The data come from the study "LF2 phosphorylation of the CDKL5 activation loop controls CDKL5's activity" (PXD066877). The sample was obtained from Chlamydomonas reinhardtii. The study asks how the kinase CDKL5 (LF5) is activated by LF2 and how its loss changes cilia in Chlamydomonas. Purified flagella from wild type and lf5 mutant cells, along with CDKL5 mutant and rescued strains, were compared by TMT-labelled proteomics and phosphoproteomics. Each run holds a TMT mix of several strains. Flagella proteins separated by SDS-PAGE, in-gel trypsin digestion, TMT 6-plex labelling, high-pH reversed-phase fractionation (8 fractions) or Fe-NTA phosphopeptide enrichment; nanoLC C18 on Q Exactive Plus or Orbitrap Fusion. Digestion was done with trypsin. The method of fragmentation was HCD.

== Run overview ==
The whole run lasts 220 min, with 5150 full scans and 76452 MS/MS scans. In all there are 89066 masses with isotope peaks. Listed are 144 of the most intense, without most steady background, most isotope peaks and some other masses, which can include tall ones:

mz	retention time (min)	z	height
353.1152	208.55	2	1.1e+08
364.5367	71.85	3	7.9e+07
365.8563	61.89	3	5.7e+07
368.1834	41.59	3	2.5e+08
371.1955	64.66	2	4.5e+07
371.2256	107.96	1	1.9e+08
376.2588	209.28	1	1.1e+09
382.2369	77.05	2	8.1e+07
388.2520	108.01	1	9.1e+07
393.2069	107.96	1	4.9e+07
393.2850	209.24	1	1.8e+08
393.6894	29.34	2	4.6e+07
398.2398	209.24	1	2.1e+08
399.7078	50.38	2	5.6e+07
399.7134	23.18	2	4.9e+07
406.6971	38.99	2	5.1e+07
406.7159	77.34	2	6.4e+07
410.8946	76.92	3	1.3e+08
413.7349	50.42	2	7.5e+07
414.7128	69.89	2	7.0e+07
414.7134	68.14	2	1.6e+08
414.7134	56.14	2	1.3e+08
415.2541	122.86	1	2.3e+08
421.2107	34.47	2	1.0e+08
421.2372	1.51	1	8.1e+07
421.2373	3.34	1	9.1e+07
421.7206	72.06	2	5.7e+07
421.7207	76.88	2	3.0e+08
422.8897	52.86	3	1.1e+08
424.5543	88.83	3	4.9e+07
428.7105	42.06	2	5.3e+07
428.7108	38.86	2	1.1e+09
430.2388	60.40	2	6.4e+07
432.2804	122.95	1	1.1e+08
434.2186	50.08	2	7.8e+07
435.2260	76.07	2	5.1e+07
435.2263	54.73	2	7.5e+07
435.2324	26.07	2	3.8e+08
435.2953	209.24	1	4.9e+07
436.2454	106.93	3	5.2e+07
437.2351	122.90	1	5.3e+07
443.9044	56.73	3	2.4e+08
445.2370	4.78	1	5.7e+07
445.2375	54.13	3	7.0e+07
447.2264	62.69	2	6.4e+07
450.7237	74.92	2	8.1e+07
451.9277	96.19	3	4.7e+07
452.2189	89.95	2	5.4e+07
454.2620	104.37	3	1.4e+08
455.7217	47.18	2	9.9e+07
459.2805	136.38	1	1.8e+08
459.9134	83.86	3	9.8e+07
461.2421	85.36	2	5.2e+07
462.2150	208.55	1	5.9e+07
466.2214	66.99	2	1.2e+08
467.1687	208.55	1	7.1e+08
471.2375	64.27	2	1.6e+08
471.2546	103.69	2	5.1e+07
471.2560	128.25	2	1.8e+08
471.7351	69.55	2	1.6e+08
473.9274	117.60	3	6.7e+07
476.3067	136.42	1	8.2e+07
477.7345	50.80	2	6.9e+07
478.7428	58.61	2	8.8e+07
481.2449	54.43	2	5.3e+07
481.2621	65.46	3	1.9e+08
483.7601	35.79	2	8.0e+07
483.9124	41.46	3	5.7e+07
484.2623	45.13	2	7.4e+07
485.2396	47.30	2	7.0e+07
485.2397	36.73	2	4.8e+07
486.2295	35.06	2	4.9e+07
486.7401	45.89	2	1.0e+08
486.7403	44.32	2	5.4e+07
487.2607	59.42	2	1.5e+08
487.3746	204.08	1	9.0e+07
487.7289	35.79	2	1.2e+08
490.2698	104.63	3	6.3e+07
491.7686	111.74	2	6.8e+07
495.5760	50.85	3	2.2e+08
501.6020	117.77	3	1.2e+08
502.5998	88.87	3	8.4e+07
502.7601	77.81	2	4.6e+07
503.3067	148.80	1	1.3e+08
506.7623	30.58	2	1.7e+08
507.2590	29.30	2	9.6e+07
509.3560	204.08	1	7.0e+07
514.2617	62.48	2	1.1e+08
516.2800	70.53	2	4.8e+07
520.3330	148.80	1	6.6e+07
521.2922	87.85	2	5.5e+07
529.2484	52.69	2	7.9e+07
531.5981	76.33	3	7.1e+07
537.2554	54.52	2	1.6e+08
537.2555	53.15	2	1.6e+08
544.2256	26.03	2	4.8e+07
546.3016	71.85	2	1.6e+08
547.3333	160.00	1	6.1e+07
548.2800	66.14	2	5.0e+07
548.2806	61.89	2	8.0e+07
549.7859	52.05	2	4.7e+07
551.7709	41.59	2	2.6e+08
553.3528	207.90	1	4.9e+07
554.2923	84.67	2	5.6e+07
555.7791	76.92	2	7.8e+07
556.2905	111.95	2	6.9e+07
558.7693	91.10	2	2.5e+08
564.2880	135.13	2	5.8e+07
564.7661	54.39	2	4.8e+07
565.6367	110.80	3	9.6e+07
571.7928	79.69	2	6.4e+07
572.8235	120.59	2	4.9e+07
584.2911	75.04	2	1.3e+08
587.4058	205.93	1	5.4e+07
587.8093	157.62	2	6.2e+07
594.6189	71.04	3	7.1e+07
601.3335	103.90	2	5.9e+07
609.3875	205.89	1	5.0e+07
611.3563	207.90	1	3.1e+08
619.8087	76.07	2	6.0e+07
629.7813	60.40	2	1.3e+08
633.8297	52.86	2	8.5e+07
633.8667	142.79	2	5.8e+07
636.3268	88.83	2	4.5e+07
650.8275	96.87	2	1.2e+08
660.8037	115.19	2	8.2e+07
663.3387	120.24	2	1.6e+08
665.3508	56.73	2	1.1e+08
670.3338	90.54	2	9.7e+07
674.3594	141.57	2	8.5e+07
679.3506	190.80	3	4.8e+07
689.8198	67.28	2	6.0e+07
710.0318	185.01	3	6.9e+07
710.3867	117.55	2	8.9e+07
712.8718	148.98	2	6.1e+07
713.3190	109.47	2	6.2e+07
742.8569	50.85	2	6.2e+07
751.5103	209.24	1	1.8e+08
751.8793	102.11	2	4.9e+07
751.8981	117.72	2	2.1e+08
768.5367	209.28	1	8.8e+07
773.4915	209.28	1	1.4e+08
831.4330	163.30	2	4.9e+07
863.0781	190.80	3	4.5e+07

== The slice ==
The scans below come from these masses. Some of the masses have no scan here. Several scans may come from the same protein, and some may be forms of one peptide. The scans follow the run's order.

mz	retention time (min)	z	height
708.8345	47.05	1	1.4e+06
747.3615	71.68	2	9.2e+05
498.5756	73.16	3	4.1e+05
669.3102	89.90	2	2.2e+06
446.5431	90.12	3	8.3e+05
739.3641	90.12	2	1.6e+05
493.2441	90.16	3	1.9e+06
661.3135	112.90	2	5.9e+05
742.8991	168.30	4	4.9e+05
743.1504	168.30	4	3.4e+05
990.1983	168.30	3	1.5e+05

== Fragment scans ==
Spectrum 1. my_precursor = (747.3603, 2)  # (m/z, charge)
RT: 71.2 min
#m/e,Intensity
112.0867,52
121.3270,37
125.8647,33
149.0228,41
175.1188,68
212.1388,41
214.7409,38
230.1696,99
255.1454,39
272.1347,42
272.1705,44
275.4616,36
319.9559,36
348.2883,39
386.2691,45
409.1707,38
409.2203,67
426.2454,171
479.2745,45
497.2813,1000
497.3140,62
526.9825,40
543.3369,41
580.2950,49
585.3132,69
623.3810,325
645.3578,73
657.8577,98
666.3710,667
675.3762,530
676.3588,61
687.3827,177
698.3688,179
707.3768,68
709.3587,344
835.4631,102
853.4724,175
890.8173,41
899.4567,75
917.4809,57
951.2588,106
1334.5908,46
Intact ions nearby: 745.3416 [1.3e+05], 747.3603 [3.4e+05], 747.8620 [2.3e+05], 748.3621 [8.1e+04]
Proposed sequence: [TMT6plex]-RAM[Oxidation]T[Phospho]PDAPGPR
Reliability: almost certain
Annotation:
| m/z | ion |
|---|---|
| 175.1188 | y1 +R |
| 272.1705 | y2 +P |
| 426.2454 | y4 +PG |
| 497.2813 | y5 +A |
| 709.3587 | y7 +PD |
| 386.2691 | b1 +[TMT6plex]-R |
| 255.1454 | y2-NH3 |
| 409.2203 | y4-NH3 |
| 687.3827 | b4-H3PO4 |
| 899.4567 | b6-H3PO4 |
| 698.3688 | precursor-H3PO4++ |
| 112.0867 | R-NH3 immonium |
| 230.1696 | tag ion |

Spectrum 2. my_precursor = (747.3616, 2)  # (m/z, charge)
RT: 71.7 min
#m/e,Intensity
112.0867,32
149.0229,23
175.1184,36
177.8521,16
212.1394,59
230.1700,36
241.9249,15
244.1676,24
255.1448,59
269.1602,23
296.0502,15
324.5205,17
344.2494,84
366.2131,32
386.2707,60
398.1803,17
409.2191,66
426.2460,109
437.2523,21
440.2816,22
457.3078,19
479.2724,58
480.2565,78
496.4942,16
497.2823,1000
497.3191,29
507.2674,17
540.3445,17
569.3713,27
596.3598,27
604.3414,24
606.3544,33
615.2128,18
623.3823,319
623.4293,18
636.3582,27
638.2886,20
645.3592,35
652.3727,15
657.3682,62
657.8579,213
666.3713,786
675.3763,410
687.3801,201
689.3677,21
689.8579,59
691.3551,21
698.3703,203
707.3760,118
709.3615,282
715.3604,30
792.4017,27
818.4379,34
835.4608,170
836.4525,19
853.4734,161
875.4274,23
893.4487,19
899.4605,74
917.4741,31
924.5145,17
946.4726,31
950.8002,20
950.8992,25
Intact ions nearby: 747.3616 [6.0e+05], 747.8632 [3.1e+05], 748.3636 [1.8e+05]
Same precursor as scan 1. Shared peaks include scan 1's b1, y1, y4, y5 and y7.
Proposed sequence: [TMT6plex]-RAM[Oxidation]T[Phospho]PDAPGPR
Reliability: almost certain
Annotation:
| m/z | ion |
|---|---|
| 175.1184 | y1 +R |
| 426.2460 | y4 +PGP |
| 497.2823 | y5 +A |
| 709.3615 | y7 +PD |
| 386.2707 | b1 +[TMT6plex]-R |
| 457.3078 | b2 +A |
| 604.3414 | b3 +M[Oxidation] |
| 255.1448 | y2-NH3 |
| 409.2191 | y4-NH3 |
| 480.2565 | y5-NH3 |
| 691.3551 | y7-H2O |
| 792.4017 | y8-H3PO4 |
| 440.2816 | b2-NH3 |
| 540.3445 | b3-CH4SO |
| 687.3801 | b4-H3PO4 |
| 899.4605 | b6-H3PO4 |
| 698.3703 | precursor-H3PO4++ |
| 715.3604 | precursor-CH4SO++ |
| 112.0867 | R-NH3 immonium |
| 230.1700 | tag ion |

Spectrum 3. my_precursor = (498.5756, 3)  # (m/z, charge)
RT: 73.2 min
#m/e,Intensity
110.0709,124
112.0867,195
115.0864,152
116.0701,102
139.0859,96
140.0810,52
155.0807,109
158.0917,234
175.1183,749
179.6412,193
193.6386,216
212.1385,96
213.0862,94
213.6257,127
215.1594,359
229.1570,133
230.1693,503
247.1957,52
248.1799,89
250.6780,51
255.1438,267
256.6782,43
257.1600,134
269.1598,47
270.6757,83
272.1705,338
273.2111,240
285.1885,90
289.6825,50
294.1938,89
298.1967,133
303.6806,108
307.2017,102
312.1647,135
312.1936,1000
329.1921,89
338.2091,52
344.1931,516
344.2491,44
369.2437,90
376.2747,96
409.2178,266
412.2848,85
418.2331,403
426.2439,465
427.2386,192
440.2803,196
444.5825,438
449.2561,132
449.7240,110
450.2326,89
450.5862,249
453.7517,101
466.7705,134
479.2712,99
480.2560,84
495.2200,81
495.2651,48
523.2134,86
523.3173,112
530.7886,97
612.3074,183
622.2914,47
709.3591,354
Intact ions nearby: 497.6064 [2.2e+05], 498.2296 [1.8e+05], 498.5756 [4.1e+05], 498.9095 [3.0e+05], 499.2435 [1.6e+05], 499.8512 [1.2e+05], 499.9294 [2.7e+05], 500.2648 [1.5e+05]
Same neutral mass as scan 1, at another charge, but 2 min later. Recurring here: that scan's y1, y2, y4 and y7.
Proposed sequence: [TMT6plex]-RAM[Oxidation]T[Phospho]PDAPGPR
Reliability: almost certain
Annotation:
| m/z | ion |
|---|---|
| 175.1183 | y1 +R |
| 272.1705 | y2 +P |
| 329.1921 | y3 +G |
| 426.2439 | y4 +P |
| 213.6257 | y4++ |
| 612.3074 | y6 +DA |
| 709.3591 | y7 +P |
| 193.6386 | b1++ +[TMT6plex]-R |
| 229.1570 | b2++ +A |
| 158.0917 | y1-NH3 |
| 255.1438 | y2-NH3 |
| 312.1647 | y3-NH3 |
| 409.2178 | y4-NH3 |
| 480.2560 | y5-NH3 |
| 440.2803 | b2-NH3 |
| 344.1931 | b4-H3PO4++ |
| 450.2326 | b6-H3PO4++ |
| 112.0867 | R-NH3 immonium |
| 230.1693 | tag ion |

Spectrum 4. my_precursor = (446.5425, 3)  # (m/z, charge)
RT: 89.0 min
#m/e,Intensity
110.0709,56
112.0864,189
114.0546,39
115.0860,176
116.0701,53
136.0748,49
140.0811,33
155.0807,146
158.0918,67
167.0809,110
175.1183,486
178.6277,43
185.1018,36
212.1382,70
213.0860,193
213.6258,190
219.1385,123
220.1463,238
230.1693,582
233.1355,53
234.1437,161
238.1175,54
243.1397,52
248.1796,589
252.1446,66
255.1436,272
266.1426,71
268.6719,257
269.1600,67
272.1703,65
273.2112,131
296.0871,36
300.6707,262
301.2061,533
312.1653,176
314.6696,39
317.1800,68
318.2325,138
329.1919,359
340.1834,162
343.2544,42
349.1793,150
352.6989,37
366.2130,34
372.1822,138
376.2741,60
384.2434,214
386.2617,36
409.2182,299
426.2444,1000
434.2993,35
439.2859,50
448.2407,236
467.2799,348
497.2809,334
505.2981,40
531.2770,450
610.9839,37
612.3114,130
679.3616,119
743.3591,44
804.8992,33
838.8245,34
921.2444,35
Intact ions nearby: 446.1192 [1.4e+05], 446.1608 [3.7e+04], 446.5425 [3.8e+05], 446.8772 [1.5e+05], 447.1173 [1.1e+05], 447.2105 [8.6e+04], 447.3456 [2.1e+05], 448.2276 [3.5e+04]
Against scan 3, the neutral mass is about 156.10 Da lighter. Shared peaks include that scan's y1, y2, y3, y4, y4++ and y6.
Proposed sequence: [TMT6plex]-AM[Oxidation]T[Phospho]PDAPGPR
Reliability: almost certain
Annotation:
| m/z | ion |
|---|---|
| 175.1183 | y1 +R |
| 272.1703 | y2 +P |
| 329.1919 | y3 +G |
| 426.2444 | y4 +P |
| 213.6258 | y4++ |
| 497.2809 | y5 +A |
| 612.3114 | y6 +D |
| 301.2061 | b1 +[TMT6plex]-A |
| 448.2407 | b2 +M[Oxidation] |
| 158.0918 | y1-NH3 |
| 255.1436 | y2-NH3 |
| 312.1653 | y3-NH3 |
| 409.2182 | y4-NH3 |
| 384.2434 | b2-CH4SO |
| 531.2770 | b3-H3PO4 |
| 743.3591 | b5-H3PO4 |
| 273.2112 | a1 |
| 155.0807 | int PG |
| 213.0860 | int PD |
| 112.0864 | R-NH3 immonium |
| 230.1693 | tag ion |

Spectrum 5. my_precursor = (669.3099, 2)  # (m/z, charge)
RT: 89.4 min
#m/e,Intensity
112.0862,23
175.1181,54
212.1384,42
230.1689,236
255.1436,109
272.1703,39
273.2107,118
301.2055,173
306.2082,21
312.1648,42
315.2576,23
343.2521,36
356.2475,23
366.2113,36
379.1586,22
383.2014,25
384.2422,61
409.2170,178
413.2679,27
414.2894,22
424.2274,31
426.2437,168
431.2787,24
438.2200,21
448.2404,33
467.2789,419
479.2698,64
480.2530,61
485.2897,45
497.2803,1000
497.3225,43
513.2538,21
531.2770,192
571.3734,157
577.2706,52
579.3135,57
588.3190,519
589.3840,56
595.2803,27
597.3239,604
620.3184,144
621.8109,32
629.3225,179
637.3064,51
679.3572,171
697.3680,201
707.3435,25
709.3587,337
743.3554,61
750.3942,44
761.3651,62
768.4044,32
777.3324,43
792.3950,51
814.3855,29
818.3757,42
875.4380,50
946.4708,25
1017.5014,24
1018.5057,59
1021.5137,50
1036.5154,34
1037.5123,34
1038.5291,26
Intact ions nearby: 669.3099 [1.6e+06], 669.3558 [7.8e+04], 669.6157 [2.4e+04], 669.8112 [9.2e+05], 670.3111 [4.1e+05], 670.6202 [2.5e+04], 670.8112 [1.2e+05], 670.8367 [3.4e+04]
Same neutral mass as scan 4, in a different charge state and at about the same time. The peaks in common include that scan's b1, b2, y1, y2, y4 and y5.
Proposed sequence: [TMT6plex]-AM[Oxidation]T[Phospho]PDAPGPR
Reliability: almost certain
Annotation:
| m/z | ion |
|---|---|
| 175.1181 | y1 +R |
| 272.1703 | y2 +P |
| 426.2437 | y4 +PG |
| 497.2803 | y5 +A |
| 709.3587 | y7 +PD |
| 301.2055 | b1 +[TMT6plex]-A |
| 448.2404 | b2 +M[Oxidation] |
| 255.1436 | y2-NH3 |
| 312.1648 | y3-NH3 |
| 409.2170 | y4-NH3 |
| 480.2530 | y5-NH3 |
| 595.2803 | y6-NH3 |
| 792.3950 | y8-H3PO4 |
| 384.2422 | b2-CH4SO |
| 531.2770 | b3-H3PO4 |
| 743.3554 | b5-H3PO4 |
| 777.3324 | b5-CH4SO |
| 814.3855 | b6-H3PO4 |
| 273.2107 | a1 |
| 620.3184 | precursor-H3PO4++ |
| 637.3064 | precursor-CH4SO++ |
| 112.0862 | R-NH3 immonium |
| 230.1689 | tag ion |

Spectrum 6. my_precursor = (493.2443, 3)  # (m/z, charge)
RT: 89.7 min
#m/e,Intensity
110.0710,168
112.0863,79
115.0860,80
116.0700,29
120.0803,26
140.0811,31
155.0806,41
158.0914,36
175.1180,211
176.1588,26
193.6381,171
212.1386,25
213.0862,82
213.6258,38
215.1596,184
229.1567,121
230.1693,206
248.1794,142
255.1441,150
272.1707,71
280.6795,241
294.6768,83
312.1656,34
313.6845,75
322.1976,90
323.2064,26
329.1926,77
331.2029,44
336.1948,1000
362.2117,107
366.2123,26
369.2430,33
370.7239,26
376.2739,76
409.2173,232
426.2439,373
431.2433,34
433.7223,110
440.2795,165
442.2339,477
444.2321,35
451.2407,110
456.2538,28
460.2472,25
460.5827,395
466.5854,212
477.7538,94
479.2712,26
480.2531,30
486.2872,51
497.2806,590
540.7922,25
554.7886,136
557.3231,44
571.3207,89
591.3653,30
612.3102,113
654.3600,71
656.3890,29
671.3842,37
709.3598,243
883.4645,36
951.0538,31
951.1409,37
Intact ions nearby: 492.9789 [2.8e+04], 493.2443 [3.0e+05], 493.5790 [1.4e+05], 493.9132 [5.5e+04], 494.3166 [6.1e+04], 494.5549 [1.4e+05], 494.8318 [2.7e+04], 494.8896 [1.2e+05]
Relative to scan 3, this peptide measures about 15.99 Da lighter. Shared peaks include that scan's b2++, y1, y2, y3, y4, y4++, y6 and y7.
Proposed sequence: [TMT6plex]-RAMT[Phospho]PDAPGPR
Reliability: almost certain
Annotation:
| m/z | ion |
|---|---|
| 175.1180 | y1 +R |
| 272.1707 | y2 +P |
| 329.1926 | y3 +G |
| 426.2439 | y4 +P |
| 213.6258 | y4++ |
| 497.2806 | y5 +A |
| 612.3102 | y6 +D |
| 709.3598 | y7 +P |
| 193.6381 | b1++ +[TMT6plex]-R |
| 229.1567 | b2++ +A |
| 294.6768 | b3++ +M |
| 158.0914 | y1-NH3 |
| 255.1441 | y2-NH3 |
| 312.1656 | y3-NH3 |
| 409.2173 | y4-NH3 |
| 480.2531 | y5-NH3 |
| 440.2795 | b2-NH3 |
| 571.3207 | b3-NH3 |
| 671.3842 | b4-H3PO4 |
| 336.1948 | b4-H3PO4++ |
| 883.4645 | b6-H3PO4 |
| 442.2339 | b6-H3PO4++ |
| 477.7538 | b7-H3PO4++ |
| 554.7886 | b9-H3PO4++ |
| 460.5827 | precursor-H3PO4+++ |
| 155.0806 | int PG |
| 213.0862 | int PD |
| 112.0863 | R-NH3 immonium |
| 230.1693 | tag ion |

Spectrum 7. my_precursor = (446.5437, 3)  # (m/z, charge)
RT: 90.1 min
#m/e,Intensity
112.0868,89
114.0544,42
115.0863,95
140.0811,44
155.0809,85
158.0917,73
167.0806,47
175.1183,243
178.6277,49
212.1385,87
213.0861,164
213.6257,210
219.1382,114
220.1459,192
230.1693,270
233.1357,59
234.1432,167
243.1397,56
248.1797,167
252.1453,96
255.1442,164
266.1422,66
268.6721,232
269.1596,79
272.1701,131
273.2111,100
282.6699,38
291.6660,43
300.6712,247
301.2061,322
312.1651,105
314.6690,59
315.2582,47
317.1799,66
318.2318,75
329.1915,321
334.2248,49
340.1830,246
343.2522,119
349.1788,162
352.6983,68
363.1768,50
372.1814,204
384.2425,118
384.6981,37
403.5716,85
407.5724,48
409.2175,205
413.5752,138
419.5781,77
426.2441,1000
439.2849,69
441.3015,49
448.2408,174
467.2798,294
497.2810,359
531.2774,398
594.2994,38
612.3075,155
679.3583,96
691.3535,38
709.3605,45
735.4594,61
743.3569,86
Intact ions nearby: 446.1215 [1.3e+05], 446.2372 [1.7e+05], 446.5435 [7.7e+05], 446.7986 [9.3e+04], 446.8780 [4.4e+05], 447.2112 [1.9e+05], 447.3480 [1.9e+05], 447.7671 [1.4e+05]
The same precursor as scan 4. Shared peaks include scan 4's b2, y1, y2, y3, y4, y4++, y5 and y6.
Proposed sequence: [TMT6plex]-AM[Oxidation]T[Phospho]PDAPGPR
Reliability: almost certain
Annotation:
| m/z | ion |
|---|---|
| 175.1183 | y1 +R |
| 272.1701 | y2 +P |
| 329.1915 | y3 +G |
| 426.2441 | y4 +P |
| 213.6257 | y4++ |
| 497.2810 | y5 +A |
| 612.3075 | y6 +D |
| 709.3605 | y7 +P |
| 301.2061 | b1 +[TMT6plex]-A |
| 448.2408 | b2 +M[Oxidation] |
| 158.0917 | y1-NH3 |
| 255.1442 | y2-NH3 |
| 312.1651 | y3-NH3 |
| 409.2175 | y4-NH3 |
| 594.2994 | y6-H2O |
| 691.3535 | y7-H2O |
| 384.2425 | b2-CH4SO |
| 531.2774 | b3-H3PO4 |
| 743.3569 | b5-H3PO4 |
| 273.2111 | a1 |
| 155.0809 | int PG |
| 213.0861 | int PD |
| 112.0868 | R-NH3 immonium |
| 230.1693 | tag ion |

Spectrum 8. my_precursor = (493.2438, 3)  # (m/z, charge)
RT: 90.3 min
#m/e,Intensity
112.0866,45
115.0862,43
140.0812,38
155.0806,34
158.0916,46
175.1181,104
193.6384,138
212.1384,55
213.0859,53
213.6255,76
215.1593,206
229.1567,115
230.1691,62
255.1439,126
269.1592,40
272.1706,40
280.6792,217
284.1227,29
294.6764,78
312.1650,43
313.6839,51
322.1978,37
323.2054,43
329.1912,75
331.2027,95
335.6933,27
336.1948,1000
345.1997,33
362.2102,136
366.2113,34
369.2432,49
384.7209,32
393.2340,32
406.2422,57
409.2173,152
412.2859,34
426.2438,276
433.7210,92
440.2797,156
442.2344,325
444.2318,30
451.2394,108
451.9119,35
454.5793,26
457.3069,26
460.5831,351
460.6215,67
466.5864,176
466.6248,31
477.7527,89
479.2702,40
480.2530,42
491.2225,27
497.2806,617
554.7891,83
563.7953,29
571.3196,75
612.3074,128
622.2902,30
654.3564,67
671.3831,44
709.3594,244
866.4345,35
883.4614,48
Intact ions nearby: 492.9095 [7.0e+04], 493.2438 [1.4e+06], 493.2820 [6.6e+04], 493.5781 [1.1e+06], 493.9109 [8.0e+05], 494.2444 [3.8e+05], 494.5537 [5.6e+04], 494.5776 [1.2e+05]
The same precursor as scan 6. Shared peaks include that scan's y1, y2, y3, y4, y4++, y5, y6 and y7.
Proposed sequence: [TMT6plex]-RAMT[Phospho]PDAPGPR
Reliability: almost certain
Annotation:
| m/z | ion |
|---|---|
| 175.1181 | y1 +R |
| 272.1706 | y2 +P |
| 329.1912 | y3 +G |
| 426.2438 | y4 +P |
| 213.6255 | y4++ |
| 497.2806 | y5 +A |
| 612.3074 | y6 +D |
| 709.3594 | y7 +P |
| 193.6384 | b1++ +[TMT6plex]-R |
| 457.3069 | b2 +A |
| 229.1567 | b2++ |
| 294.6764 | b3++ +M |
| 491.2225 | b6++ +T[Phospho]PD |
| 158.0916 | y1-NH3 |
| 255.1439 | y2-NH3 |
| 312.1650 | y3-NH3 |
| 409.2173 | y4-NH3 |
| 480.2530 | y5-NH3 |
| 440.2797 | b2-NH3 |
| 571.3196 | b3-NH3 |
| 671.3831 | b4-H3PO4 |
| 336.1948 | b4-H3PO4++ |
| 384.7209 | b5-H3PO4++ |
| 883.4614 | b6-H3PO4 |
| 442.2344 | b6-H3PO4++ |
| 477.7527 | b7-H3PO4++ |
| 554.7891 | b9-H3PO4++ |
| 460.5831 | precursor-H3PO4+++ |
| 155.0806 | int PG |
| 213.0859 | int PD |
| 284.1227 | int PDA |
| 112.0866 | R-NH3 immonium |
| 230.1691 | tag ion |

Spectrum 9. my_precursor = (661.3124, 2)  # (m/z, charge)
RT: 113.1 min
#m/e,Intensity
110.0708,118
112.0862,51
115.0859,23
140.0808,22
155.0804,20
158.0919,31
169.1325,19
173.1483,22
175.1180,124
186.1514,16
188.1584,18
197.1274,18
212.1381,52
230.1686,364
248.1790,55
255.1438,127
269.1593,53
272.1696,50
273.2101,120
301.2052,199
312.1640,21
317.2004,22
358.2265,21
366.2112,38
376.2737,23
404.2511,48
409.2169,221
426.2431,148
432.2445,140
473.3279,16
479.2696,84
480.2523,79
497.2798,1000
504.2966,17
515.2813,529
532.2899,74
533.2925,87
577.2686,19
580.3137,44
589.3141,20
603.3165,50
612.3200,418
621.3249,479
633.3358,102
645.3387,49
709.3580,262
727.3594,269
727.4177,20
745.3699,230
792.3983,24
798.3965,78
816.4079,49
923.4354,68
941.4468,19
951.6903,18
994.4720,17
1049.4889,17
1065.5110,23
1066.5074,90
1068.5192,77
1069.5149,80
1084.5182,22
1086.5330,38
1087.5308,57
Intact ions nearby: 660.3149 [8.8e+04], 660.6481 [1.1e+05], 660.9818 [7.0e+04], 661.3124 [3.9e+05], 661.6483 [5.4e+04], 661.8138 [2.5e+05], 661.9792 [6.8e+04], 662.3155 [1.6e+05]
Compared with scan 5, this peptide measures about 15.99 Da lighter. Shared peaks include that scan's b1, y1, y2, y4, y5 and y7. Shifted by that mass: scan 5's b2 to 432.2445.
Proposed sequence: [TMT6plex]-AMT[Phospho]PDAPGPR
Reliability: almost certain
Annotation:
| m/z | ion |
|---|---|
| 175.1180 | y1 +R |
| 272.1696 | y2 +P |
| 426.2431 | y4 +PG |
| 497.2798 | y5 +A |
| 709.3580 | y7 +PD |
| 301.2052 | b1 +[TMT6plex]-A |
| 432.2445 | b2 +M |
| 158.0919 | y1-NH3 |
| 255.1438 | y2-NH3 |
| 312.1640 | y3-NH3 |
| 409.2169 | y4-NH3 |
| 480.2523 | y5-NH3 |
| 792.3983 | y8-H3PO4 |
| 923.4354 | y9-H3PO4 |
| 515.2813 | b3-H3PO4 |
| 727.3594 | b5-H3PO4 |
| 798.3965 | b6-H3PO4 |
| 273.2101 | a1 |
| 404.2511 | a2 |
| 612.3200 | precursor-H3PO4++ |
| 155.0804 | int PG |
| 112.0862 | R-NH3 immonium |
| 230.1686 | tag ion |

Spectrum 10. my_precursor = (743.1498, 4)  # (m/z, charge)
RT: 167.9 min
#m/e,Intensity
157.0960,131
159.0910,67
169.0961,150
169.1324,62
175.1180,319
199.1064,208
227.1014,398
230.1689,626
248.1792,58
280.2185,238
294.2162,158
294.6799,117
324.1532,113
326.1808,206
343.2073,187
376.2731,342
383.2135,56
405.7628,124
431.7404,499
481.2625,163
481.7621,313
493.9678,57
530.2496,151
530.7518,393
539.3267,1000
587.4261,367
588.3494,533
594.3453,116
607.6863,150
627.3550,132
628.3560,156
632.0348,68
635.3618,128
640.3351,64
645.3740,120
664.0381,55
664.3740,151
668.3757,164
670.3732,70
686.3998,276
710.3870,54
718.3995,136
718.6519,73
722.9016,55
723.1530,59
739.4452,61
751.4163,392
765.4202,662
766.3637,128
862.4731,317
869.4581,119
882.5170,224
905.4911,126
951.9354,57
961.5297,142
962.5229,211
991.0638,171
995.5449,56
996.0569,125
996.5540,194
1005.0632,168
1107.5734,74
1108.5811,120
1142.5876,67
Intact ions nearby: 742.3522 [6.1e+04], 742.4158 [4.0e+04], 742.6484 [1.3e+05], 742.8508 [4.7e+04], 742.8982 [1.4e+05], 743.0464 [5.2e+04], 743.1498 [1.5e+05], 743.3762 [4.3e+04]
Proposed sequence: [TMT6plex]-K[TMT6plex]PGS[Phospho]APTRLEGLDGTSPPEPVPAR as its M+2 isotope
Reliability: highly likely
Annotation:
| m/z | ion |
|---|---|
| 175.1180 | y1 +R |
| 343.2073 | y3 +PA |
| 539.3267 | y5 +PV |
| 668.3757 | y6 +E |
| 765.4202 | y7 +P |
| 383.2135 | y7++ |
| 862.4731 | y8 +P |
| 431.7404 | y8++ |
| 1107.5734 | y11 +GTS |
| 587.4261 | b1 +[TMT6plex]-K[TMT6plex] |
| 294.2162 | b1++ |
| 326.1808 | y3-NH3 |
| 405.7628 | b4-H3PO4++ |
| 961.5297 | b5-H2O |
| 481.2625 | b5-H2O++ |
| 739.4452 | b10-H3PO4++ |
| 169.0961 | int AP |
| 199.1064 | int PT |
| 227.1014 | int PE |
| 324.1532 | int PPE |
| 230.1689 | tag ion |
| 481.7621 | b5-H2O++ isotope |
| 1108.5811 | y11 isotope |

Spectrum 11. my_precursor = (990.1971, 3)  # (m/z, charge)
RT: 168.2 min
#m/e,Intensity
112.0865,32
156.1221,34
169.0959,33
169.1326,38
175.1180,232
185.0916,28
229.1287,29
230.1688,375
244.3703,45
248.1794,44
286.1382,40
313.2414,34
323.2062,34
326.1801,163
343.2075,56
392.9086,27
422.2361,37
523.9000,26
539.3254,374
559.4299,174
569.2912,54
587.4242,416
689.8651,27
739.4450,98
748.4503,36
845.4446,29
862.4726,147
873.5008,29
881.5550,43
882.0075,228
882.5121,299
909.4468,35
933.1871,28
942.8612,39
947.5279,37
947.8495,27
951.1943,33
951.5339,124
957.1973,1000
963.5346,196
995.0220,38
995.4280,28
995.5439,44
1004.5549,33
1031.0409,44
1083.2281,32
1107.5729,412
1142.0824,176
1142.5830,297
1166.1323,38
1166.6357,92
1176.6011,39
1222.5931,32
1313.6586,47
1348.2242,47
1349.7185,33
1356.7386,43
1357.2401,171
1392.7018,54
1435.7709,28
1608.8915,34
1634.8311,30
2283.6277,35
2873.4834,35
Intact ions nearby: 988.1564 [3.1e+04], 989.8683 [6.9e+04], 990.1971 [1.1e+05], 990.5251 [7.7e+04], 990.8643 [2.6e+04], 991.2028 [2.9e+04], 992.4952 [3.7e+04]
Proposed sequence: [TMT6plex]-K[TMT6plex]PGS[Phospho]APTRLEGLDGTSPPEPVPAR as its M+1 isotope
Reliability: highly likely
Annotation:
| m/z | ion |
|---|---|
| 175.1180 | y1 +R |
| 343.2075 | y3 +PA |
| 539.3254 | y5 +PV |
| 862.4726 | y8 +PPE |
| 1107.5729 | y11 +GTS |
| 1222.5931 | y12 +D |
| 1392.7018 | y14 +GL |
| 1634.8311 | y16 +LE |
| 995.0220 | y19++ +PTR |
| 587.4242 | b1 +[TMT6plex]-K[TMT6plex] |
| 229.1287 | y2-NH3 |
| 326.1801 | y3-NH3 |
| 845.4446 | y8-NH3 |
| 881.5550 | b5-H3PO4 |
| 739.4450 | b10-H3PO4++ |
| 882.0075 | b13-H3PO4++ |
| 1004.5549 | b16-H3PO4++ |
| 1142.0824 | b18-NH3++ |
| 1166.1323 | b19-H3PO4++ |
| 1348.2242 | b23-H3PO4++ |
| 559.4299 | a1 |
| 957.1973 | precursor-H3PO4+++ |
| 169.0959 | int AP |
| 185.0916 | int SP |
| 286.1382 | int GLD |
| 112.0865 | R-NH3 immonium |
| 230.1688 | tag ion |
| 882.5121 | b13-H3PO4++ isotope |
| 1142.5830 | b18-NH3++ isotope |
| 1166.6357 | b19-H3PO4++ isotope |

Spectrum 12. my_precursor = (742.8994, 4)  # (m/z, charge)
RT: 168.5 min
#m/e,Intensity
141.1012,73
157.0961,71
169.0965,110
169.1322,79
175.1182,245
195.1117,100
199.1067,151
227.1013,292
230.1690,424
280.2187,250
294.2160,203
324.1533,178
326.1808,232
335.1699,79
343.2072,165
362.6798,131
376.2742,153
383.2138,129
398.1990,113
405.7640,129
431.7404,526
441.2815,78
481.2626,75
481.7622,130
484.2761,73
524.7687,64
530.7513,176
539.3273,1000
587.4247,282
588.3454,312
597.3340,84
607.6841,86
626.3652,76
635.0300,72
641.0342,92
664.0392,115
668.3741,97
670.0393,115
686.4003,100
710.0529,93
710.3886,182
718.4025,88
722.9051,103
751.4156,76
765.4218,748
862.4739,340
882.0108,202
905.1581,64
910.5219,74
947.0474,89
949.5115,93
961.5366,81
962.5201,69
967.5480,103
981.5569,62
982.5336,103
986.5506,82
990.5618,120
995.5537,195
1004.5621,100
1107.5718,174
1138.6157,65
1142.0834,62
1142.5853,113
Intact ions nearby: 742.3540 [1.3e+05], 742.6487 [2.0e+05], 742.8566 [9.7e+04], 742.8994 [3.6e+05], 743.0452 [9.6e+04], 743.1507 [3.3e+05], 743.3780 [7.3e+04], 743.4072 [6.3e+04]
Proposed sequence: [TMT6plex]-K[TMT6plex]PGS[Phospho]APTRLEGLDGTSPPEPVPAR as its M+1 isotope
Reliability: almost certain
Annotation:
| m/z | ion |
|---|---|
| 175.1182 | y1 +R |
| 343.2072 | y3 +PA |
| 539.3273 | y5 +PV |
| 668.3741 | y6 +E |
| 765.4218 | y7 +P |
| 383.2138 | y7++ |
| 862.4739 | y8 +P |
| 431.7404 | y8++ |
| 949.5115 | y9 +S |
| 1107.5718 | y11 +GT |
| 587.4247 | b1 +[TMT6plex]-K[TMT6plex] |
| 294.2160 | b1++ |
| 326.1808 | y3-NH3 |
| 405.7640 | b4-H3PO4++ |
| 441.2815 | b5-H3PO4++ |
| 481.2626 | b5-H2O++ |
| 882.0108 | b13-H3PO4++ |
| 910.5219 | b14-H3PO4++ |
| 1004.5621 | b16-H3PO4++ |
| 1142.0834 | b18-NH3++ |
| 141.1012 | int AP-CO |
| 169.0965 | int AP |
| 195.1117 | int PP |
| 199.1067 | int PT |
| 227.1013 | int PE |
| 324.1533 | int PPE |
| 597.3340 | int PTRLE |
| 230.1690 | tag ion |
| 481.7622 | b5-H2O++ isotope |
| 1142.5853 | b18-NH3++ isotope |

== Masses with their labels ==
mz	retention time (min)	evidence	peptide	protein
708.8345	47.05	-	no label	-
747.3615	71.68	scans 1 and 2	[TMT6plex]-RAM[Oxidation]T[Phospho]PDAPGPR	TOG domain-containing protein (A0A2K3DAQ4)
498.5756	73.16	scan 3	[TMT6plex]-RAM[Oxidation]T[Phospho]PDAPGPR	TOG domain-containing protein (A0A2K3DAQ4)
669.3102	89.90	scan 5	[TMT6plex]-AM[Oxidation]T[Phospho]PDAPGPR	TOG domain-containing protein (A0A2K3DAQ4)
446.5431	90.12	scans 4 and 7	[TMT6plex]-AM[Oxidation]T[Phospho]PDAPGPR	TOG domain-containing protein (A0A2K3DAQ4)
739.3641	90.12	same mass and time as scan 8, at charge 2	[TMT6plex]-RAMT[Phospho]PDAPGPR	TOG domain-containing protein (A0A2K3DAQ4)
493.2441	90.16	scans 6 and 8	[TMT6plex]-RAMT[Phospho]PDAPGPR	TOG domain-containing protein (A0A2K3DAQ4)
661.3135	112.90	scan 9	[TMT6plex]-AMT[Phospho]PDAPGPR	TOG domain-containing protein (A0A2K3DAQ4)
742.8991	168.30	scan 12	[TMT6plex]-K[TMT6plex]PGS[Phospho]APTRLEGLDGTSPPEPVPAR as its M+1 isotope	TOG domain-containing protein (A0A2K3DAQ4)
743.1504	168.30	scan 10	[TMT6plex]-K[TMT6plex]PGS[Phospho]APTRLEGLDGTSPPEPVPAR as its M+2 isotope	TOG domain-containing protein (A0A2K3DAQ4)
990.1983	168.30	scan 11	[TMT6plex]-K[TMT6plex]PGS[Phospho]APTRLEGLDGTSPPEPVPAR as its M+1 isotope	TOG domain-containing protein (A0A2K3DAQ4)

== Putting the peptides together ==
- Scans 1, 2, 3, 4, 5, 6, 7, 8, 9, 10, 11 and 12: 3 peptides of TOG domain-containing protein (CHLRE_10g444400v5, A0A2K3DAQ4). These scans cover residues 18-52 of its 629 residues.